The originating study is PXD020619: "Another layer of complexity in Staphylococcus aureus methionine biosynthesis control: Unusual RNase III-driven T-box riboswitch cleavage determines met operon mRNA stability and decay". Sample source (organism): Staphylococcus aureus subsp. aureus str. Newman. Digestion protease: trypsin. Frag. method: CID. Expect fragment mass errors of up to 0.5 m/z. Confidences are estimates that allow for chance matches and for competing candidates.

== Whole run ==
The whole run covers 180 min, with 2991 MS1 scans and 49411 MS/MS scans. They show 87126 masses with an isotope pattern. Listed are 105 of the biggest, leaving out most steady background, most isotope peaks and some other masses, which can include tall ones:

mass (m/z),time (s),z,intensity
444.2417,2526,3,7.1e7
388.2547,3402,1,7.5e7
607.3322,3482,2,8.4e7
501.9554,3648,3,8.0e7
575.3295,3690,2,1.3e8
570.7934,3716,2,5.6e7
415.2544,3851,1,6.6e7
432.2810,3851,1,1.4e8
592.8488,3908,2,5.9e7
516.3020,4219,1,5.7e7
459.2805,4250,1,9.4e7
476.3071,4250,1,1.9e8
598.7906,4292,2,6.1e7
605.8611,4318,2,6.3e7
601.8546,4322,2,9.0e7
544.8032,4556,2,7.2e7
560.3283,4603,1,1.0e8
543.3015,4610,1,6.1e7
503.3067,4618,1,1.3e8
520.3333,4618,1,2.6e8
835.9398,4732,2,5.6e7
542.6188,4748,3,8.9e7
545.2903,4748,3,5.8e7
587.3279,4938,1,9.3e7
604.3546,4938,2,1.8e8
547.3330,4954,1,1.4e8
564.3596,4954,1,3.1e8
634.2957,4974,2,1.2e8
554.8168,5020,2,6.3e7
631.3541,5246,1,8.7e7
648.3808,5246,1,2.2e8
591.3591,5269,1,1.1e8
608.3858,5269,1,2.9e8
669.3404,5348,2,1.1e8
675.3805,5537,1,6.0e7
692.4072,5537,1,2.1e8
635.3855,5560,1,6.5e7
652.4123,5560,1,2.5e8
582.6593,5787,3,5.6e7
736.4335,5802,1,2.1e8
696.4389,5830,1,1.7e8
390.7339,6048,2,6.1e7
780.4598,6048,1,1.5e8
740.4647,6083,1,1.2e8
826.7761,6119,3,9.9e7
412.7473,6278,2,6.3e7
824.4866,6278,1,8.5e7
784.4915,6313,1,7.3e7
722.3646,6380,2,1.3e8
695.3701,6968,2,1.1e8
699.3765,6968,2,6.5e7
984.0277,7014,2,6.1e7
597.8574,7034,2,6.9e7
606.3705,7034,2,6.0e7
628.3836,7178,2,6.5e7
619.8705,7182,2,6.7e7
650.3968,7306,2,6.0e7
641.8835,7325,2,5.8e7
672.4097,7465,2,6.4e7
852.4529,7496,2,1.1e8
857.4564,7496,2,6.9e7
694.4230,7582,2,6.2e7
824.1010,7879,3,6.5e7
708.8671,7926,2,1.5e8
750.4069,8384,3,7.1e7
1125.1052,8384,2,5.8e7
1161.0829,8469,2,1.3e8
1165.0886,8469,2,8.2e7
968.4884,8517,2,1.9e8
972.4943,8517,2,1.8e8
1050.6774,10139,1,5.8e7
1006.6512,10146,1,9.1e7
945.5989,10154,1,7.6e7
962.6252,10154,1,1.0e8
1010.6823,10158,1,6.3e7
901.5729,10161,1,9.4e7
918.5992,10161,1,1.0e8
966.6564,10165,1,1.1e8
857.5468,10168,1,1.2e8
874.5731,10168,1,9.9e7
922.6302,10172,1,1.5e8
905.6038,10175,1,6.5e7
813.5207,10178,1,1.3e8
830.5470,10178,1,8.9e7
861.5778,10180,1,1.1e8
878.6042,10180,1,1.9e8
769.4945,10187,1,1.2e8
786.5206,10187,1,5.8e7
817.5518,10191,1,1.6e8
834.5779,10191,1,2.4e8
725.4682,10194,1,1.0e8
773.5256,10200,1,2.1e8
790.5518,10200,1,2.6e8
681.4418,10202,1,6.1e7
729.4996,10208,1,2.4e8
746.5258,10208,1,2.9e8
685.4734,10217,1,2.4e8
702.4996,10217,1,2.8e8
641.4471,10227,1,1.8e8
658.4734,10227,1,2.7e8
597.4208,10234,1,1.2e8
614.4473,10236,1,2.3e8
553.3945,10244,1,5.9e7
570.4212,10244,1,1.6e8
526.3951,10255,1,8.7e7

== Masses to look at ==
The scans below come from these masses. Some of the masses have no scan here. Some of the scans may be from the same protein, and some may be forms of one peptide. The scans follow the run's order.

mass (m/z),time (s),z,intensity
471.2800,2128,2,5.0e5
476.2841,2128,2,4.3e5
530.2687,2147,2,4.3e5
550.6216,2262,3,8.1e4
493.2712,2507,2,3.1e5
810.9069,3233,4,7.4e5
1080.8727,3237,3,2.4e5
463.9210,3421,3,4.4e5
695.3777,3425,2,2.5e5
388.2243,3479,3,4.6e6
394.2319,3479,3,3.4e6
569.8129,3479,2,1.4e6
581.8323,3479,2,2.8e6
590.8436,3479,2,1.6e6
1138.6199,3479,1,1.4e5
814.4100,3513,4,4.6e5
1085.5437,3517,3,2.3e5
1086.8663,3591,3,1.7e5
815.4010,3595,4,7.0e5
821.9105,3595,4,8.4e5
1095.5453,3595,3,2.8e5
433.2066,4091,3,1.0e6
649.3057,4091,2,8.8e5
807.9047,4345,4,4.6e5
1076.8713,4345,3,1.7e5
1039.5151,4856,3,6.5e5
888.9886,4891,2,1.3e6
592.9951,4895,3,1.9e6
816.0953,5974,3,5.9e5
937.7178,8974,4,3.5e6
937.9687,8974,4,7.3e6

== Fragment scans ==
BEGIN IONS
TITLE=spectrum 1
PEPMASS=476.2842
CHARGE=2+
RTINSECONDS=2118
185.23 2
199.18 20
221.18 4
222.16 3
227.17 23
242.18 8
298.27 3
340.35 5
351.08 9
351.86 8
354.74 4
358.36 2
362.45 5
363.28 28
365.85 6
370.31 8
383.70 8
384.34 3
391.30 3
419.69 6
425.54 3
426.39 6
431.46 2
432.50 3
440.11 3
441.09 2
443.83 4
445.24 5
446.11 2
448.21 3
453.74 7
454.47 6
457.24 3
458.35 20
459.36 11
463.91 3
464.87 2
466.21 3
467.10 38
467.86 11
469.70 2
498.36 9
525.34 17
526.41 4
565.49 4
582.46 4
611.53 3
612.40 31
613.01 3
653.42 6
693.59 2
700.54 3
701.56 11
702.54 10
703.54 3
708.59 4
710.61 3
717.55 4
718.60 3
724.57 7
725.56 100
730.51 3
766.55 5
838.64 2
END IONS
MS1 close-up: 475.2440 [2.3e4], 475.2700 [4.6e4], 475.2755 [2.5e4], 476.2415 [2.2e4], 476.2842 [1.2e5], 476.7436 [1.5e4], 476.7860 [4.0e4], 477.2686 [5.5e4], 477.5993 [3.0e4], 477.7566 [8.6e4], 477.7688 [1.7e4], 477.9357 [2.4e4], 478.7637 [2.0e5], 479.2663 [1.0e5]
Best match: LILNQQGR(+10) (near certain)
Annotation: 725.56 [y6] | 467.10 [precursor-H2O^2+] | 612.40 [y5] | 363.28 [y6^2+] | 227.17 [b2] | 199.18 [a2] | 498.36 [y4] | 242.18 [y2] | 370.31 [y3] | 454.47 [b4] | 340.35 [b3] | 582.46 [b5] | 565.49 [b5-NH3] | 710.61 [b6] | 185.23 [y1] | 838.64 [y7]

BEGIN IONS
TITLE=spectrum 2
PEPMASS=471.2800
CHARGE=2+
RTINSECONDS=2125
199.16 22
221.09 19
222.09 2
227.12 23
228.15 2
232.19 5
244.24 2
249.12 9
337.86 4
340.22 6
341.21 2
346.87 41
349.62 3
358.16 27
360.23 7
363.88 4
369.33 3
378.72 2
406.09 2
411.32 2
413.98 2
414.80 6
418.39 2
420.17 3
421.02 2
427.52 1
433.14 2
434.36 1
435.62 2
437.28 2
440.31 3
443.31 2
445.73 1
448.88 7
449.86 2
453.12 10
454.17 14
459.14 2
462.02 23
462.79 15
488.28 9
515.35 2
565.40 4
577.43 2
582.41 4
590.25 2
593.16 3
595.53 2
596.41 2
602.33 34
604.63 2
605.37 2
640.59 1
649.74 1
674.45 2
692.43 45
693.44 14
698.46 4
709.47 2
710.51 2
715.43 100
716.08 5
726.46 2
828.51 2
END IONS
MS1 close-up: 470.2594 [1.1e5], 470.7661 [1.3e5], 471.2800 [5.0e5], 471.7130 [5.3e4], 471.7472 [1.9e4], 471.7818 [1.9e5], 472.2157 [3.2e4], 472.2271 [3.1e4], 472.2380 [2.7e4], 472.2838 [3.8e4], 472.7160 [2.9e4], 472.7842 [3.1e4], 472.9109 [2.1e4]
Compared with scan 1, the neutral mass is about 10.01 Da lighter. Recurring here: that scan's b2, b3, b5 and b6. Shifted by that mass: scan 1's y2 to 232.19, y3 to 360.23, y4 to 488.28, y5 to 602.33, y6 to 715.43.
Best match: LILNQQGR (near certain)
Annotation: 715.43 [y6] | 692.43 [b6-H2O] | 602.33 [y5] | 358.16 [y6^2+] | 227.12 [b2] | 199.16 [a2] | 488.28 [y4] | 360.23 [y3] | 414.80 [y7^2+] | 340.22 [b3] | 232.19 [y2] | 698.46 [y6-NH3] | 582.41 [b5] | 565.40 [b5-NH3] | 710.51 [b6] | 828.51 [y7]

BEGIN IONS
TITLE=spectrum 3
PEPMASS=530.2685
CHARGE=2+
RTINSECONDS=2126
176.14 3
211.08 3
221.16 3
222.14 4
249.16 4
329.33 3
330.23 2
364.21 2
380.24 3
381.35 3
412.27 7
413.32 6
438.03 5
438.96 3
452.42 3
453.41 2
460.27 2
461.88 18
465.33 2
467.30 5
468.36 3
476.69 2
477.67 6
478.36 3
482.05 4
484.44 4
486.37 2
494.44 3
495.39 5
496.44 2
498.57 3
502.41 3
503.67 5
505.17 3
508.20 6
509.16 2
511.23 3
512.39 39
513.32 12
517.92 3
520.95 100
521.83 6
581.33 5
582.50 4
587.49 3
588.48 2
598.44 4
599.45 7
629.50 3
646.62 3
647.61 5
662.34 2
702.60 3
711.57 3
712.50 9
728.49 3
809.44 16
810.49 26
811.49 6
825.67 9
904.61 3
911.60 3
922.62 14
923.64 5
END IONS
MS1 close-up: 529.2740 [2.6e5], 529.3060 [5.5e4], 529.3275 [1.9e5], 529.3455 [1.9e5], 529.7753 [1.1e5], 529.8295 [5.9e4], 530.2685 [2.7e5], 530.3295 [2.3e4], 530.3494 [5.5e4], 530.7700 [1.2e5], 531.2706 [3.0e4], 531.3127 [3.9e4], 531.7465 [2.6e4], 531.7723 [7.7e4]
Best match: SFNQAVNGSK(+8) (likely)
Annotation: 520.95 [precursor-H2O^2+] | 512.39 [y5] | 513.32 [y5 isotope] | 825.67 [y8] | 647.61 [b6] | 629.50 [b6-H2O] | 711.57 [y7] | 494.44 [y5-H2O]

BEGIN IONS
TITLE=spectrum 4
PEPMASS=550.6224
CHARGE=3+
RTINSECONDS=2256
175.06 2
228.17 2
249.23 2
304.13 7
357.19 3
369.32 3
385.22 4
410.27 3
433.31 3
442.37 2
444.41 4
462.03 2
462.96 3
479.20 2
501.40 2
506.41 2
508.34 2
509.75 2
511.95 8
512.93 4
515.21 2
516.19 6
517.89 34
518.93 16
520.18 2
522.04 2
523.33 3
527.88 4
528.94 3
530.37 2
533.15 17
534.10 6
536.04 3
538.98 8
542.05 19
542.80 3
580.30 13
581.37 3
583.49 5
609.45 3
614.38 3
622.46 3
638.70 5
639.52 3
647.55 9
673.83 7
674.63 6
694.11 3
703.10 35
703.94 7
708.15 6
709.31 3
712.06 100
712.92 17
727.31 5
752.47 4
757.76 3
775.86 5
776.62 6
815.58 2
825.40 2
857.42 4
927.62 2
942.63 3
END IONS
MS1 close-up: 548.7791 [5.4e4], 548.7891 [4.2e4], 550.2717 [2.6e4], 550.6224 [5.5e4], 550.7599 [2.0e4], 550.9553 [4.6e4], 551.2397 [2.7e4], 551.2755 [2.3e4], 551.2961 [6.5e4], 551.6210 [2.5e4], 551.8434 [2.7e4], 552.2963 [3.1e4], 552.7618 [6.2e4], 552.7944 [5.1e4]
Best match: VKEQELSQKFEER (near certain)
Annotation: 712.06 [y11^2+] | 517.89 [y12^3+] | 580.30 [y4] | 647.55 [y10^2+] | 511.95 [y12-H2O^3+ or y12-NH3^3+] | 304.13 [y2] | 727.31 [b6] | 775.86 [y12^2+] | 357.19 [b3] | 614.38 [b5] | 581.37 [y4 isotope] | 228.17 [b2] | 175.06 [y1]

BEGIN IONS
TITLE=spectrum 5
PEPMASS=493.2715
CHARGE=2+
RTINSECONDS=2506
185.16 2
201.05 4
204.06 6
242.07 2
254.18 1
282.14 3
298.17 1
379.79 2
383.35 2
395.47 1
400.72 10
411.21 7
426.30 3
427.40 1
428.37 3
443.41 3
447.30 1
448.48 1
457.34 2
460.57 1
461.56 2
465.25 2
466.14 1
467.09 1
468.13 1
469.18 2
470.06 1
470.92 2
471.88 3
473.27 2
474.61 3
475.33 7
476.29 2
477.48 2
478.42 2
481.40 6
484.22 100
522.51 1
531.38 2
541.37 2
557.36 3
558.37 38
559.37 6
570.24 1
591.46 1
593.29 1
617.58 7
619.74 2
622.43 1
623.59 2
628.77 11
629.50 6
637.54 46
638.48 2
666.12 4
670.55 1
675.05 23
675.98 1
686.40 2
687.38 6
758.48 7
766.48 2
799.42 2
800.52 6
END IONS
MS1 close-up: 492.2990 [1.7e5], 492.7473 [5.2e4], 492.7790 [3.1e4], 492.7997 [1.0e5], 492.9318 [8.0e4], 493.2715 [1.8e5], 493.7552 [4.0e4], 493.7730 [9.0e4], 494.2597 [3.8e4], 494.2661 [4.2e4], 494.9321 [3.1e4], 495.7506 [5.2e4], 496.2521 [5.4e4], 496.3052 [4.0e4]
Best match: QVAEPYIR(+10) (near certain)
Annotation: 484.22 [precursor-H2O^2+] | 558.37 [y4] | 411.21 [b4-NH3] | 758.48 [y6] | 559.37 [y4 isotope] | 687.38 [y5] | 282.14 [b3-NH3] | 428.37 [b4] | 443.41 [y3-H2O] | 185.16 [y1]

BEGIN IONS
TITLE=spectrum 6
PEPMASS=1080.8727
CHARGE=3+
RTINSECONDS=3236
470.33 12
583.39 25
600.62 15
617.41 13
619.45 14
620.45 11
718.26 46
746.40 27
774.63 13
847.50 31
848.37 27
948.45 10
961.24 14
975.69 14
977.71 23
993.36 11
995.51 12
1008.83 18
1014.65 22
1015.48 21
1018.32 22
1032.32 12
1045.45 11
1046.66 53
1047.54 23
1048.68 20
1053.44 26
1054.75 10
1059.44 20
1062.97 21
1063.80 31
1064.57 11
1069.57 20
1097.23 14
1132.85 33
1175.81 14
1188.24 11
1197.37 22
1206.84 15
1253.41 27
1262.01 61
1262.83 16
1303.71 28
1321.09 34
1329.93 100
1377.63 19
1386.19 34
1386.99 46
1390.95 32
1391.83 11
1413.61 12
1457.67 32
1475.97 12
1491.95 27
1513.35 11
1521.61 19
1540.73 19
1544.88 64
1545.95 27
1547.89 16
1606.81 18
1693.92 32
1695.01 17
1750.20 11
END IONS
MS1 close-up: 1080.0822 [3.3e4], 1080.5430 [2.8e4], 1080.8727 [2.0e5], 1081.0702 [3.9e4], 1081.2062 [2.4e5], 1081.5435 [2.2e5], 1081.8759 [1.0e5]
Best match: AQQAAIK(+8)EEASANNLSDTSQEAQEVQEAK(+8)K(+8) (near certain)
Annotation: 1329.93 [y24^2+] | 1262.01 [y23^2+ or b24^2+] | 1046.66 [y9] | 718.26 [b14^2+ or y6] | 1386.19 [y25^2+] | 1132.85 [y21^2+] | 1457.67 [y27^2+] | 1390.95 [y12] | 1693.92 [y15] | 847.50 [y7 or y15^2+] | 1303.71 [y11] | 1491.95 [y13] | 1053.44 [y19^2+] | 583.39 [b6] | 977.71 [b9] | 1047.54 [y9 isotope] | 1018.32 [y18^2+] | 1014.65 [y28^3+] | 1197.37 [y22^2+] | 1521.61 [y28^2+] | 1606.81 [y14] | 1695.01 [y15 isotope] | 1547.89 [b15] | 1206.84 [b12] | 975.69 [y8] | 1175.81 [y10] | 619.45 [y5] | 961.24 [y17^2+] | 1097.23 [y20^2+] | 774.63 [b15^2+] | 470.33 [b5] | 1475.97 [b28^2+] | 1391.83 [y12 isotope] | 948.45 [y26^3+]

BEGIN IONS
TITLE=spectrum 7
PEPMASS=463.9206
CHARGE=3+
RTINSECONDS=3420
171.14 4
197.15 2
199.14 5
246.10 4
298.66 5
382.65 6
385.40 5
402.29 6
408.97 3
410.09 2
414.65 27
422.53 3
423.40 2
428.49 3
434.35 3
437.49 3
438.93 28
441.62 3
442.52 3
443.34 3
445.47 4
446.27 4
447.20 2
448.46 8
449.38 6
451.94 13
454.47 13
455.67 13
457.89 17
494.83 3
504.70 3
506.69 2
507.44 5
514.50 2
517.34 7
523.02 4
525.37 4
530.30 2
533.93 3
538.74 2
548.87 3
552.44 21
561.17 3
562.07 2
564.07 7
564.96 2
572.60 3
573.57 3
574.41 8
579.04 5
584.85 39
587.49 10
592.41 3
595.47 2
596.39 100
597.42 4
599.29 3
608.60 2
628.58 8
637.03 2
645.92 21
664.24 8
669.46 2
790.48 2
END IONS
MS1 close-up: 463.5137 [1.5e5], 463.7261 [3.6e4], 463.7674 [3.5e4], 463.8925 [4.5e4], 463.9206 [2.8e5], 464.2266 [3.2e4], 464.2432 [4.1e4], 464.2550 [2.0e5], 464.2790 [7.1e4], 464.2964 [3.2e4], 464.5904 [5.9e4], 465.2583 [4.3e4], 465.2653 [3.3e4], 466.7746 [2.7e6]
Best match: VVDKINFGDGVAR (near certain)
Annotation: 596.39 [y11^2+] | 645.92 [y12^2+] | 457.89 [precursor-H2O^3+] | 587.49 [y11-H2O^2+] | 574.41 [y6] | 517.34 [y5] | 402.29 [y4] | 199.14 [b2] | 669.46 [b6]

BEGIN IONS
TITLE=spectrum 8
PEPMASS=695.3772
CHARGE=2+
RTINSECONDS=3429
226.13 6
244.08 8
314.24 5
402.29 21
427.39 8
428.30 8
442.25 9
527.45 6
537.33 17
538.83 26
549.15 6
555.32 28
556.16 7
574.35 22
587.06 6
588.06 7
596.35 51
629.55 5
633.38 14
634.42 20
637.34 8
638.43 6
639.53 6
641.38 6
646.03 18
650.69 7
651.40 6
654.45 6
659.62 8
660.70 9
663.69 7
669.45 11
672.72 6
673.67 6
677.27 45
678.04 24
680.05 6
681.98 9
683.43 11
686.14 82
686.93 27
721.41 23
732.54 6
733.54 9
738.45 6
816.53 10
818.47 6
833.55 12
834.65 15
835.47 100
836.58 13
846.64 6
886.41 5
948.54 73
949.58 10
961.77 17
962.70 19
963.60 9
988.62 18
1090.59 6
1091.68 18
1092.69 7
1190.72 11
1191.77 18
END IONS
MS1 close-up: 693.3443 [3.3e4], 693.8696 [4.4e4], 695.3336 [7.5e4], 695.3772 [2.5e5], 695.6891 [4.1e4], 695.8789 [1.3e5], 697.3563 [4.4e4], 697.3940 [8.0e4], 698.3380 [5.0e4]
The same neutral mass as scan 7, at another charge and at about the same time. Shared peaks include scan 7's b6, y4, y6, y11^2+ and y12^2+.
Best match: VVDKINFGDGVAR (near certain)
Annotation: 835.47 [y8] | 686.14 [precursor-H2O^2+] | 948.54 [y9] | 596.35 [y11^2+] | 555.32 [b5] | 538.83 [y10^2+] | 721.41 [y7] | 574.35 [y6] | 402.29 [y4] | 646.03 [y12^2+] | 988.62 [b9] | 1191.77 [y11] | 537.33 [b5-H2O] | 836.58 [y8 isotope] | 669.45 [b6] | 816.53 [b7] | 949.58 [y9 isotope] | 442.25 [b4] | 556.16 [b5 isotope] | 651.40 [b6-H2O] | 527.45 [a5] | 641.38 [a6] | 818.47 [y8-NH3] | 314.24 [b3]

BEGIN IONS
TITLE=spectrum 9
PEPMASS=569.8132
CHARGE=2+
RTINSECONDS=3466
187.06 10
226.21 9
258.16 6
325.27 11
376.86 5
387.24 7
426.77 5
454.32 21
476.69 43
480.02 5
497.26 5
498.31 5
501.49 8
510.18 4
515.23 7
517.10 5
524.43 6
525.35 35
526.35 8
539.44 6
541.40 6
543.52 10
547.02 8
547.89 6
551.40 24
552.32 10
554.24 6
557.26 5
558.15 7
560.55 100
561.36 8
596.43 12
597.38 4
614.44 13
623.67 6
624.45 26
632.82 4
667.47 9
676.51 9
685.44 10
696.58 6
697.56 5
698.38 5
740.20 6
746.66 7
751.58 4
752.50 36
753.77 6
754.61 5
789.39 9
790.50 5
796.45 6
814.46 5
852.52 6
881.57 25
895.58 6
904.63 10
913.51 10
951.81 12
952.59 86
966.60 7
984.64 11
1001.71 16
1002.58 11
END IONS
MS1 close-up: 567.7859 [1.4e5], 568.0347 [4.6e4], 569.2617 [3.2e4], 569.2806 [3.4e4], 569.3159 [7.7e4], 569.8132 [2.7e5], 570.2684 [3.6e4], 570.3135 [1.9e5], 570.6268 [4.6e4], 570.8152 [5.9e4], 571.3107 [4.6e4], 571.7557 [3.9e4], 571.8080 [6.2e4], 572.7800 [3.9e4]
Best match: SVAEQVAEVAK(+8) (near certain)
Annotation: 560.55 [precursor-H2O^2+] | 952.59 [y9] | 476.69 [y9^2+] | 752.50 [y7] | 525.35 [y5] | 624.45 [y6] | 881.57 [y8] | 454.32 [y4] | 614.44 [b6] | 596.43 [b6-H2O] | 984.64 [b10] | 325.27 [y3] | 187.06 [b2] | 685.44 [b7] | 913.51 [b9] | 226.21 [y2] | 667.47 [b7-H2O] | 387.24 [b4] | 966.60 [b10-H2O] | 515.23 [b5] | 895.58 [b9-H2O] | 258.16 [b3] | 796.45 [b8-H2O] | 498.31 [b5-NH3] | 814.46 [b8] | 376.86 [y7^2+] | 497.26 [b5-H2O]

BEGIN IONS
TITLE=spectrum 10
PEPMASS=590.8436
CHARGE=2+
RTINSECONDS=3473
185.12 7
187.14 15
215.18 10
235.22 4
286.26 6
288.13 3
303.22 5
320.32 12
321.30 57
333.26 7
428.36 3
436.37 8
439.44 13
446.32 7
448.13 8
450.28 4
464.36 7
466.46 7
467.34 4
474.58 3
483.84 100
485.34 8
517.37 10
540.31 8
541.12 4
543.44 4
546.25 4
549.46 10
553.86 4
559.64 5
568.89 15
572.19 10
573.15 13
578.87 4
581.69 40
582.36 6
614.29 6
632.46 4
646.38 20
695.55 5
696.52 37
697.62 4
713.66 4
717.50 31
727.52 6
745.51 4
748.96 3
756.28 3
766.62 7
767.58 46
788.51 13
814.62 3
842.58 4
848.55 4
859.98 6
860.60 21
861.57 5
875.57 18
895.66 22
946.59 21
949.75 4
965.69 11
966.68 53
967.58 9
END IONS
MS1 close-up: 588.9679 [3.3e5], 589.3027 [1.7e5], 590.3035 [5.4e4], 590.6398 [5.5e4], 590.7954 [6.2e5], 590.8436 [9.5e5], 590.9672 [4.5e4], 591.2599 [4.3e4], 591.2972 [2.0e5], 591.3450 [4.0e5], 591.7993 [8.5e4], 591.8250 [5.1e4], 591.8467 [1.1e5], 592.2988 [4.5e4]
Best match: TIAQAFLDK(+8)R(+10) (near certain)
Annotation: 483.84 [y8^2+] | 321.30 [y2] | 966.68 [y8] | 767.58 [y6] | 581.69 [precursor-H2O^2+] | 696.52 [y5] | 895.66 [y7] | 860.60 [b8] | 187.14 [a2] | 439.44 [y7-H2O^2+] | 549.46 [y4] | 215.18 [b2] | 967.58 [y8 isotope] | 485.34 [b5] | 540.31 [y9^2+] | 436.37 [y3] | 185.12 [y1] | 286.26 [b3] | 727.52 [b7-H2O] | 861.57 [b8 isotope] | 842.58 [b8-H2O] | 697.62 [y5 isotope] | 745.51 [b7] | 632.46 [b6]

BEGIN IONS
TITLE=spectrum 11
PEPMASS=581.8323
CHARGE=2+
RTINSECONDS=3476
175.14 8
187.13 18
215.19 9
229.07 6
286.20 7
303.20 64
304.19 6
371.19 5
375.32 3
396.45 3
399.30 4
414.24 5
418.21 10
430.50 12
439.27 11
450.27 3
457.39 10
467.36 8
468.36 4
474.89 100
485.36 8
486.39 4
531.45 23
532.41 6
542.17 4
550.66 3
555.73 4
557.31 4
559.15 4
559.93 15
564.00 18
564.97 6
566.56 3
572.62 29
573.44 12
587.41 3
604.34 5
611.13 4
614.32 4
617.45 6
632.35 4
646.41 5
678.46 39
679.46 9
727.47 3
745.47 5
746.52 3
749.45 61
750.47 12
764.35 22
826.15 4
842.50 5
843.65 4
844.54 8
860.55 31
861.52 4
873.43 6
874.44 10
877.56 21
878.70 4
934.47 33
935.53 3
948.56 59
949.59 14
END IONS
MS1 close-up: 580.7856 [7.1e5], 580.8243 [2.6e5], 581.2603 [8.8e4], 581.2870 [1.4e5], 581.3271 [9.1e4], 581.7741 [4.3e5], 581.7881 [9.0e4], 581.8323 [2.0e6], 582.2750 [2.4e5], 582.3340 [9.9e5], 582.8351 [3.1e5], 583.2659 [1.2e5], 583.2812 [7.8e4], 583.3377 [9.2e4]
Against scan 10, the neutral mass is about 18.02 Da lighter. Recurring here: that scan's b2, b5, b6, b7 and b8. Shifted by that mass: that scan's y2 to 303.20, y3 to 418.21, y4 to 531.45, y5 to 678.46, y6 to 749.45.
Best match: TIAQAFLDKR (near certain)
Annotation: 474.89 [y8^2+] | 303.20 [y2] | 749.45 [y6] | 948.56 [y8] | 678.46 [y5] | 860.55 [b8] | 531.45 [y4] | 877.56 [y7] | 187.13 [a2] | 949.59 [y8 isotope] | 430.50 [y7-H2O^2+] | 750.47 [y6 isotope] | 439.27 [y7^2+] | 418.21 [y3] | 679.46 [y5 isotope] | 215.19 [b2] | 485.36 [b5] | 175.14 [y1] | 467.36 [b5-H2O] | 532.41 [y4 isotope] | 745.47 [b7] | 414.24 [b4] | 842.50 [b8-H2O] | 632.35 [b6] | 614.32 [b6-H2O] | 861.52 [b8 isotope] | 878.70 [y7 isotope] | 727.47 [b7-H2O] | 746.52 [b7 isotope] | 375.32 [y6^2+]

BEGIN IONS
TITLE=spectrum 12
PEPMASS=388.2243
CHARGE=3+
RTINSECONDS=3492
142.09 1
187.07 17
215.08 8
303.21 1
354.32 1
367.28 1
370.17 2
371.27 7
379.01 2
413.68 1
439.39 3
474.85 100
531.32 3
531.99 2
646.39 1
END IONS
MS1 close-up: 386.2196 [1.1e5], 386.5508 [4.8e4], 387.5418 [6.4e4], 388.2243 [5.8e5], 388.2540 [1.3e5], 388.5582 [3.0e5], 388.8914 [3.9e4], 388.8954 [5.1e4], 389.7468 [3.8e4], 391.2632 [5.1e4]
The same neutral mass as scan 11, at another charge and at about the same time. The peaks in common include scan 11's b2, y7^2+ and y8^2+.
Best match: TIAQAFLDKR (very likely)
Annotation: 474.85 [y8^2+] | 187.07 [a2] | 215.08 [b2] | 439.39 [y7^2+]

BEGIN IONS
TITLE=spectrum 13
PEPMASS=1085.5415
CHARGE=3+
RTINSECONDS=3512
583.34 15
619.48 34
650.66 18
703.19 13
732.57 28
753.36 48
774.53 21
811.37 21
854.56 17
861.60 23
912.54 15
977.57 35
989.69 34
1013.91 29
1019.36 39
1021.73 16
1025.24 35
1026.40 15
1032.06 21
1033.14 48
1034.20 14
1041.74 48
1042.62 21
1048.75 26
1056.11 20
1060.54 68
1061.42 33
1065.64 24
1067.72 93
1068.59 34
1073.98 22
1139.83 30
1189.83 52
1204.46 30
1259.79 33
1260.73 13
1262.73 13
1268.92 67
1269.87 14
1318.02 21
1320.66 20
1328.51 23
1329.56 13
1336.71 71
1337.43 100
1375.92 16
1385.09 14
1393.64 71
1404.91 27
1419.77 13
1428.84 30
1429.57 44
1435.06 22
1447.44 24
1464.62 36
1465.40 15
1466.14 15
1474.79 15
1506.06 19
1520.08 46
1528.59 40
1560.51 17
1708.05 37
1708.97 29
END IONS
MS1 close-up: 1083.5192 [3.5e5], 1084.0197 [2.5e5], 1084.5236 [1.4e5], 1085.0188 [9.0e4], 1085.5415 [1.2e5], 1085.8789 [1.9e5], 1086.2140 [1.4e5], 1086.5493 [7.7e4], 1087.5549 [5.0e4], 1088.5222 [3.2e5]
Best match: AQQAAIK(+8)EEASANNLSDTSQEAQEIQEAK(+8)K(+8) (near certain)
Annotation: 1393.64 [y25^2+] | 1336.71 [y24^2+] | 1060.54 [y9 or y19^2+] | 1268.92 [y23^2+] | 1189.83 [y10] | 1528.59 [y28^2+] | 1019.36 [y28^3+] | 1708.05 [y15] | 1464.62 [y27^2+] | 1025.24 [y18^2+] | 977.57 [b9] | 989.69 [y8] | 619.48 [y5] | 1428.84 [y26^2+] | 1139.83 [y21^2+] | 1204.46 [y22^2+] | 1708.97 [y15 isotope] | 732.57 [y6] | 1404.91 [y12] | 1048.75 [b10] | 1447.44 [b27^2+] | 861.60 [y7] | 774.53 [b15^2+] | 1320.66 [b13] | 1506.06 [y13] | 854.56 [y15^2+] | 583.34 [b6] | 1419.77 [y26-H2O^2+] | 703.19 [y12^2+]

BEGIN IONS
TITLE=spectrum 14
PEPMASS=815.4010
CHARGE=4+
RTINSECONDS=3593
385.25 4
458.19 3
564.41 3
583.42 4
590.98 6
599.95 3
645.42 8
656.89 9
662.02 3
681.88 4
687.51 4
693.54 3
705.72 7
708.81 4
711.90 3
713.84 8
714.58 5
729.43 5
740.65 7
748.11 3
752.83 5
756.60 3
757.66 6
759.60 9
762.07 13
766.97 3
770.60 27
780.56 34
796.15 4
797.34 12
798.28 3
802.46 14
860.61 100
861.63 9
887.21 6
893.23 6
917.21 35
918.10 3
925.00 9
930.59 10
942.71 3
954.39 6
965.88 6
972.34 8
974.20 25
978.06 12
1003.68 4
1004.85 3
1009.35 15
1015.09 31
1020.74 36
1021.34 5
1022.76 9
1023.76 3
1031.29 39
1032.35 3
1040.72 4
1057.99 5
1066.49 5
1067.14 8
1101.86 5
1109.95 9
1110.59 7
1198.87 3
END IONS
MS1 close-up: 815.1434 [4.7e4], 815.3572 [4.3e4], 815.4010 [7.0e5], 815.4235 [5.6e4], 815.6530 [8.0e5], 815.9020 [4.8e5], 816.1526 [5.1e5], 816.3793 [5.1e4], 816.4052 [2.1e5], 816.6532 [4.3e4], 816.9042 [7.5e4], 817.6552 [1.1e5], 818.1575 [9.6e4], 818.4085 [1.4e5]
Best match: AQQAAIKEEASANNLSDTSQEAQEIQEAKR (near certain)
Annotation: 860.61 [y15^2+] | 1031.29 [y18^2+] | 1020.74 [y28^3+ or b20-H2O^2+] | 917.21 [y16^2+] | 770.60 [b15^2+] | 974.20 [y17^2+] | 978.06 [y27^3+] | 930.59 [y25^3+] | 759.60 [y13^2+] | 1109.95 [y20^2+] | 656.89 [b13^2+] | 1066.49 [y19^2+] | 583.42 [b6] | 1040.72 [b10]

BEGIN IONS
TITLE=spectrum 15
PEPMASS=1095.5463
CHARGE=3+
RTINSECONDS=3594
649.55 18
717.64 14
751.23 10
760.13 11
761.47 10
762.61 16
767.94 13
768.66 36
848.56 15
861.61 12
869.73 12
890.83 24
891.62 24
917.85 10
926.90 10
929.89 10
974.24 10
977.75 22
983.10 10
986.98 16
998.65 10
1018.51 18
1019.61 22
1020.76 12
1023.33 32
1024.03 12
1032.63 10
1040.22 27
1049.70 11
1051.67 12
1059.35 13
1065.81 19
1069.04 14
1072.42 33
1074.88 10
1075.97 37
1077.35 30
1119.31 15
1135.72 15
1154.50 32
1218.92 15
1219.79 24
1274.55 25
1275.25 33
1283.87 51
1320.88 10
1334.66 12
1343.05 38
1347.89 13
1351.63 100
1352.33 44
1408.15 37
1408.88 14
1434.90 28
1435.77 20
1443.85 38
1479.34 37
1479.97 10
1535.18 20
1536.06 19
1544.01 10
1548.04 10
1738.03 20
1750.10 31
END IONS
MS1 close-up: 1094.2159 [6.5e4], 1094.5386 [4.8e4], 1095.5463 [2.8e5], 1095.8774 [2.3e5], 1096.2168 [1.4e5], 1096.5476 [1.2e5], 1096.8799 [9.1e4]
Best match: AQQAAIK(+8)EEASANNLSDTSQEAQEIQEAK(+8)R(+10) (near certain)
Annotation: 1351.63 [y24^2+] | 1283.87 [y23^2+] | 1443.85 [y26^2+] | 1075.97 [y19^2+] | 1479.34 [y27^2+] | 1408.15 [y25^2+] | 768.66 [y13^2+] | 1154.50 [y21^2+] | 1750.10 [b17] | 1434.90 [y12 or b14] | 1040.22 [y18^2+] | 891.62 [y7] | 1219.79 [y10] | 977.75 [b9] | 1019.61 [y8] | 1738.03 [y15] | 649.55 [y5] | 762.61 [y6] | 986.98 [y27^3+] | 1119.31 [y20^2+] | 1135.72 [b11] | 848.56 [b8] | 1347.89 [y11] | 869.73 [y15^2+] | 1020.76 [y8 isotope] | 974.24 [y17-H2O^2+] | 1548.04 [b15] | 983.10 [y17^2+] | 1320.88 [b13]

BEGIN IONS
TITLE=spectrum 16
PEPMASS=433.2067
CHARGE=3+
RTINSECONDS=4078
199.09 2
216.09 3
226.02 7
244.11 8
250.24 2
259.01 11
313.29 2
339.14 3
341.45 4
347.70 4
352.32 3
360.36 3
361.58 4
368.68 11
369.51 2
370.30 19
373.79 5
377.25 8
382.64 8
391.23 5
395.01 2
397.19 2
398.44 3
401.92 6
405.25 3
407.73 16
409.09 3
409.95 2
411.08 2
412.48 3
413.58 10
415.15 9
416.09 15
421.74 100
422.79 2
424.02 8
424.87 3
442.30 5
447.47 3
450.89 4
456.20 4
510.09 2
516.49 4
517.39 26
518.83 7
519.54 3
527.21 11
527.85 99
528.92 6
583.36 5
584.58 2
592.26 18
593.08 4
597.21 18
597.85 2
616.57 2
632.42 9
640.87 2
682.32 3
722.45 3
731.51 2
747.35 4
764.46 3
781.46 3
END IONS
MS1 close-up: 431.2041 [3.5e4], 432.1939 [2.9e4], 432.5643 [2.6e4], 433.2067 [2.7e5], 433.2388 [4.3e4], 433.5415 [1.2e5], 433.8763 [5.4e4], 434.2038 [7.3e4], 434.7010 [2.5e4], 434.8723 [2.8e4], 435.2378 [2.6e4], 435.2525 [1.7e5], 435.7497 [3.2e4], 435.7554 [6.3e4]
Best match: NEWHDVFGTGK(+8) (near certain)
Annotation: 527.85 [y9^2+] | 517.39 [y5] | 370.30 [y4] | 592.26 [y10^2+] | 259.01 [y5^2+] | 244.11 [b2] | 781.46 [b6] | 682.32 [b5] | 731.51 [y7] | 313.29 [y3]

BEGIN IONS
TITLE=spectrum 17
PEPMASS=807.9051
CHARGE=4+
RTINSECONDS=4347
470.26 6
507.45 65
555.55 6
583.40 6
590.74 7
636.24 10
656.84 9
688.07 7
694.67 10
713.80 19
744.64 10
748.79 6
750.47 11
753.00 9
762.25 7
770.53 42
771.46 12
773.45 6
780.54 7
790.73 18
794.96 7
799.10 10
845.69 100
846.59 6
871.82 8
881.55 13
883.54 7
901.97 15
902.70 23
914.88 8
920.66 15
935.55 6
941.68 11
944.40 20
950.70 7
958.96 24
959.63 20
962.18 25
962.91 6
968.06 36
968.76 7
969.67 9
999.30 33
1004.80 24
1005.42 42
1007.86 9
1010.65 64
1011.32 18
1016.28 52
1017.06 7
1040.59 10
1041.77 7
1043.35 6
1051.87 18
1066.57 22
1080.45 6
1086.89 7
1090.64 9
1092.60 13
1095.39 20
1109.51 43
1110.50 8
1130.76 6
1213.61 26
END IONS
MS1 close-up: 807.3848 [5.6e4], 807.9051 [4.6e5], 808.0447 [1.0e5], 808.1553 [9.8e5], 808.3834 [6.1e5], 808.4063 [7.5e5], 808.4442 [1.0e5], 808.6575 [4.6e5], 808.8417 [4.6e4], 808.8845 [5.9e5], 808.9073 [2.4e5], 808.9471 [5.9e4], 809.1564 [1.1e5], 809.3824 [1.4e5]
Best match: AQQAAIKEEASANNLSDISQEAQEVQEAKK (near certain)
Annotation: 845.69 [y15^2+] | 1010.65 [y28^3+] | 1016.28 [y18^2+] | 1109.51 [b11-H2O] | 770.53 [b15^2+] | 968.06 [y27^3+] | 958.96 [y17^2+] | 959.63 [y8] | 1095.39 [y20^2+] | 944.40 [y26^3+] | 713.80 [b14^2+] | 1051.87 [y19^2+] | 920.66 [y25^3+] | 901.97 [y16^2+] | 744.64 [y13^2+] | 1040.59 [b10] | 656.84 [b13^2+] | 969.67 [b9] | 871.82 [b17^2+] | 1110.50 [b11-H2O isotope] | 1041.77 [b10 isotope] | 688.07 [y12^2+] | 1130.76 [y21^2+] | 583.40 [b6] | 470.26 [b5]

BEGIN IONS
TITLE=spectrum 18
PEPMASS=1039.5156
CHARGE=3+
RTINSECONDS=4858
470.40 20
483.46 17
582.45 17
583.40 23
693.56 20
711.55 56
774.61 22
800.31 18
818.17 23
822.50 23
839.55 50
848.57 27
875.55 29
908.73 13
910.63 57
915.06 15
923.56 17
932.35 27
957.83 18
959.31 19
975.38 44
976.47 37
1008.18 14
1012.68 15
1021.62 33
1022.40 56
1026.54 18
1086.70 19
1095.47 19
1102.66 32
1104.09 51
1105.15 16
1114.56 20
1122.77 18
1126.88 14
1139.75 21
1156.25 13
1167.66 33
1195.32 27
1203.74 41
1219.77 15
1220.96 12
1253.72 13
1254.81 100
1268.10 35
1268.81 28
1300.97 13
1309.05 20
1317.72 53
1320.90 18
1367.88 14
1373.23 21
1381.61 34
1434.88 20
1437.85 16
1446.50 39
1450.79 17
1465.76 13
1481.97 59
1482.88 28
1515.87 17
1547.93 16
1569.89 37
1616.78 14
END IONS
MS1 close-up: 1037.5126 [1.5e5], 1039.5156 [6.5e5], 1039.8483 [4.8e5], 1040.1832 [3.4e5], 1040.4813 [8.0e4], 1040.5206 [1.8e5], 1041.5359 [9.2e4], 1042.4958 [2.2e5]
Best match: AQQAAIK(+8)EEASANNLSDISQEAQEVQEAK(+8) (near certain)
Annotation: 1254.81 [y11] | 1481.97 [b28^2+] | 910.63 [y8] | 711.55 [y6] | 1317.72 [b25^2+] | 1104.09 [b21^2+] | 839.55 [y7] | 975.38 [b19^2+] | 1203.74 [b23^2+] | 1446.50 [b27^2+] | 1569.89 [y14] | 1268.10 [b24^2+ or y23^2+] | 1381.61 [b26^2+] | 1021.62 [y9-H2O] | 1167.66 [y10] | 875.55 [b17^2+] | 1482.88 [y13] | 932.35 [b18^2+] | 848.57 [b8] | 822.50 [y7-NH3] | 583.40 [b6] | 818.17 [b16^2+] | 774.61 [b15^2+] | 1139.75 [b22^2+] | 470.40 [b5] | 1434.88 [b14] | 1320.90 [b13] | 483.46 [y4] | 582.45 [y5] | 1547.93 [b15] | 1367.88 [y12]

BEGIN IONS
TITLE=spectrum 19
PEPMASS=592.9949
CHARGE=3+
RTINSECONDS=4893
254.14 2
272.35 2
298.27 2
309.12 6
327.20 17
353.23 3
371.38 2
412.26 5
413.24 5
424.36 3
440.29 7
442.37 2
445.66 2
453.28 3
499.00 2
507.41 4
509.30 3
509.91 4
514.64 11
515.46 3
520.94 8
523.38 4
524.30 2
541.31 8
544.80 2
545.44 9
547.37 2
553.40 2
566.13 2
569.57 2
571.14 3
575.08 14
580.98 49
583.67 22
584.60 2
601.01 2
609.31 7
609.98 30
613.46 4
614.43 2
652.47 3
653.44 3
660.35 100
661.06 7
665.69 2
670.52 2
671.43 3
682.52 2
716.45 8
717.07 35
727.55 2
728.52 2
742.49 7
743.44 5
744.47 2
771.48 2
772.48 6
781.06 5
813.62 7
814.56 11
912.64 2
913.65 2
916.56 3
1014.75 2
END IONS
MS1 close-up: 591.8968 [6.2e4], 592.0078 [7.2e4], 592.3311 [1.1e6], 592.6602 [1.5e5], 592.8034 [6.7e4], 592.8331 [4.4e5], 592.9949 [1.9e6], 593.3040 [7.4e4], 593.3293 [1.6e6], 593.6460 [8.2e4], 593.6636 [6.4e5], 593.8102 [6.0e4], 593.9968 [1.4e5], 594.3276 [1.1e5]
Best match: ESQLTEALFAEK(+8)PVAK(+8) (very likely)
Annotation: 660.35 [y12^2+] | 717.07 [y13^2+] | 609.98 [y11^2+] | 327.20 [b3-H2O] | 545.44 [y10^2+] | 440.29 [b4-H2O] | 781.06 [y14^2+] | 509.91 [y9^2+] | 453.28 [y8^2+]

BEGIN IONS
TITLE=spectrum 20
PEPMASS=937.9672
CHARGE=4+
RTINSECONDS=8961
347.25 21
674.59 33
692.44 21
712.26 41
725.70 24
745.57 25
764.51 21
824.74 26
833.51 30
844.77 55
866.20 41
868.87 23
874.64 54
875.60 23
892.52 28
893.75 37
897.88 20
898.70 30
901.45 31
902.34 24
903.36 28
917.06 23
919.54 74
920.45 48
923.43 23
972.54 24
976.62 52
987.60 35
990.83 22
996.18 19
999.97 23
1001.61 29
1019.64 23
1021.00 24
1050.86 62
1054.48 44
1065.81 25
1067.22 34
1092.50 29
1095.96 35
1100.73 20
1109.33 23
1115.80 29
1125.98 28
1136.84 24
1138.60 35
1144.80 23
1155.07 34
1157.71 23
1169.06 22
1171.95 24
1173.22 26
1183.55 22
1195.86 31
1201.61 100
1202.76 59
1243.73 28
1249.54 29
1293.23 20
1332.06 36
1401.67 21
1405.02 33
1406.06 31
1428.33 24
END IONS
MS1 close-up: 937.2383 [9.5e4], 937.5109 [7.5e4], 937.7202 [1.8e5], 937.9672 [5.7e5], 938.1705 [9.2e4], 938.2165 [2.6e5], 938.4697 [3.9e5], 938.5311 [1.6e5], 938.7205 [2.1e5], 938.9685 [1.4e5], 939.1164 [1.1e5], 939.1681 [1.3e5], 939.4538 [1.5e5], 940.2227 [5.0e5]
Best match: FAQLLEEIKQQLNSTADAVQEQDQQLSNNFGLQ at M+1 (toss-up)
Annotation: 1050.86 [b19^2+] | 892.52 [y8] | 1183.55 [b10-NH3] | 692.44 [y6] | 347.25 [b3]

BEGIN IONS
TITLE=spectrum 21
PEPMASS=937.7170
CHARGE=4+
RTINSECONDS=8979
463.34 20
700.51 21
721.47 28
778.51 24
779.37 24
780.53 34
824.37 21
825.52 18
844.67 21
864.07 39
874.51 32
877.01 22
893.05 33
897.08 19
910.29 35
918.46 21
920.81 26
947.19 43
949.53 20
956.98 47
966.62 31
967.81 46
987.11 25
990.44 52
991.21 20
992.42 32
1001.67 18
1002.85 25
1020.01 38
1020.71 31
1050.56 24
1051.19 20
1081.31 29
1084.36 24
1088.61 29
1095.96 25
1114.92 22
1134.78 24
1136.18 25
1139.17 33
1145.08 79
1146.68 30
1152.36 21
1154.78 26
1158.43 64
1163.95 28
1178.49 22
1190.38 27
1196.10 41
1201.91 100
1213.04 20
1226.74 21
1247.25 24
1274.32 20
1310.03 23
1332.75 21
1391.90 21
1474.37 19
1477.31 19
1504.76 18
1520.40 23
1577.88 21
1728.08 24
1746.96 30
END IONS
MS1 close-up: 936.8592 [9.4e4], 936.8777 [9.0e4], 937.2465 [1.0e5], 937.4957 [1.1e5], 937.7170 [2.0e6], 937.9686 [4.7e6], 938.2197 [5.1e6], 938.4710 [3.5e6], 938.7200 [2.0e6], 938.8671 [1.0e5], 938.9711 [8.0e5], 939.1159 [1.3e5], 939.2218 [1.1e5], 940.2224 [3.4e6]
Best match: FAQLLEEIKQQLNSTADAVQEQDQQLSNNFGLQ (toss-up)
Annotation: 1020.71 [y9] | 721.47 [b12^2+] | 1050.56 [b19^2+] | 779.37 [y7] | 778.51 [b13^2+] | 1114.92 [b20^2+] | 1391.90 [y12]

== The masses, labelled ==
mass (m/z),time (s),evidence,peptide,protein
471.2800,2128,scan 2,LILNQQGR,SAV2171
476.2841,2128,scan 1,LILNQQGR(+10),SAV2171
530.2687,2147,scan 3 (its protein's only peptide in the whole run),SFNQAVNGSK(+8) (uncertain),"ABC transporter ATP-binding protein (A0A170P2U7), if the peptide is right (rests on one peptide)"
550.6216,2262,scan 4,VKEQELSQKFEER,Uncharacterized protein (A0A0H3KH29)
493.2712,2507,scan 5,QVAEPYIR(+10),pyrH
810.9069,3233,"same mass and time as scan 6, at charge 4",AQQAAIK(+8)EEASANNLSDTSQEAQEVQEAK(+8)K(+8),Uncharacterized protein (A0A0H3KH29)
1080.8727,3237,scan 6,AQQAAIK(+8)EEASANNLSDTSQEAQEVQEAK(+8)K(+8),Uncharacterized protein (A0A0H3KH29)
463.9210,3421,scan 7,VVDKINFGDGVAR,Iron uptake regulatory protein (A0A0H3KGM3)
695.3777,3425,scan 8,VVDKINFGDGVAR,Iron uptake regulatory protein (A0A0H3KGM3)
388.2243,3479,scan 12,TIAQAFLDKR,luxS
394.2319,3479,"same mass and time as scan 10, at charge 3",TIAQAFLDK(+8)R(+10),luxS
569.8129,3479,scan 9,SVAEQVAEVAK(+8),pyrH
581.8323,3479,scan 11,TIAQAFLDKR,luxS
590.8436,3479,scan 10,TIAQAFLDK(+8)R(+10),luxS
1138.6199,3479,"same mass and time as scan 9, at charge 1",SVAEQVAEVAK(+8),pyrH
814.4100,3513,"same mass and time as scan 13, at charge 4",AQQAAIK(+8)EEASANNLSDTSQEAQEIQEAK(+8)K(+8),Uncharacterized protein (A0A0H3KH29)
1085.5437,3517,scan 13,AQQAAIK(+8)EEASANNLSDTSQEAQEIQEAK(+8)K(+8),Uncharacterized protein (A0A0H3KH29)
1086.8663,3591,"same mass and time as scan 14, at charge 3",AQQAAIKEEASANNLSDTSQEAQEIQEAKR,Uncharacterized protein (A0A0H3KH29)
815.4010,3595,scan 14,AQQAAIKEEASANNLSDTSQEAQEIQEAKR,Uncharacterized protein (A0A0H3KH29)
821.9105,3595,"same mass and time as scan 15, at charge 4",AQQAAIK(+8)EEASANNLSDTSQEAQEIQEAK(+8)R(+10),Uncharacterized protein (A0A0H3KH29)
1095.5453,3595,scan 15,AQQAAIK(+8)EEASANNLSDTSQEAQEIQEAK(+8)R(+10),Uncharacterized protein (A0A0H3KH29)
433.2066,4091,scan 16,NEWHDVFGTGK(+8),luxS
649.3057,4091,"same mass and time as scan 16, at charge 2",NEWHDVFGTGK(+8),luxS
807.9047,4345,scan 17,AQQAAIKEEASANNLSDISQEAQEVQEAKK,Uncharacterized protein (A0A0H3KH29)
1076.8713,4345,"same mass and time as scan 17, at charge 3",AQQAAIKEEASANNLSDISQEAQEVQEAKK,Uncharacterized protein (A0A0H3KH29)
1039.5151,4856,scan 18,AQQAAIK(+8)EEASANNLSDISQEAQEVQEAK(+8),Uncharacterized protein (A0A0H3KH29)
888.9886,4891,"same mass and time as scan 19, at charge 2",ESQLTEALFAEK(+8)PVAK(+8),Uncharacterized protein (A0A0H3KH29)
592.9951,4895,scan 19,ESQLTEALFAEK(+8)PVAK(+8),Uncharacterized protein (A0A0H3KH29)
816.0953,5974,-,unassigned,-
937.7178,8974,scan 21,FAQLLEEIKQQLNSTADAVQEQDQQLSNNFGLQ (uncertain),"esxA, if the peptide is right"
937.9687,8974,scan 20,FAQLLEEIKQQLNSTADAVQEQDQQLSNNFGLQ at M+1 (uncertain),"esxA, if the peptide is right"

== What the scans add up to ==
- Scans 4, 6, 13, 14, 15, 17, 18 and 19: 7 peptides of Uncharacterized protein (NWMN_1631, A0A0H3KH29). These scans cover residues 59-71, 102-131, 155-184, 208-237, 261-290 and 339-354 of its 505 residues.
- Scans 5 and 9: 2 peptides of Uridylate kinase (pyrH, A6QGF8). These scans cover residues 34-44 and 110-117 of its 240 residues.
- Scans 10, 11, 12 and 16: 2 peptides of S-ribosylhomocysteine lyase (luxS, A6QIX8). These scans cover residues 136-156 of its 156 residues.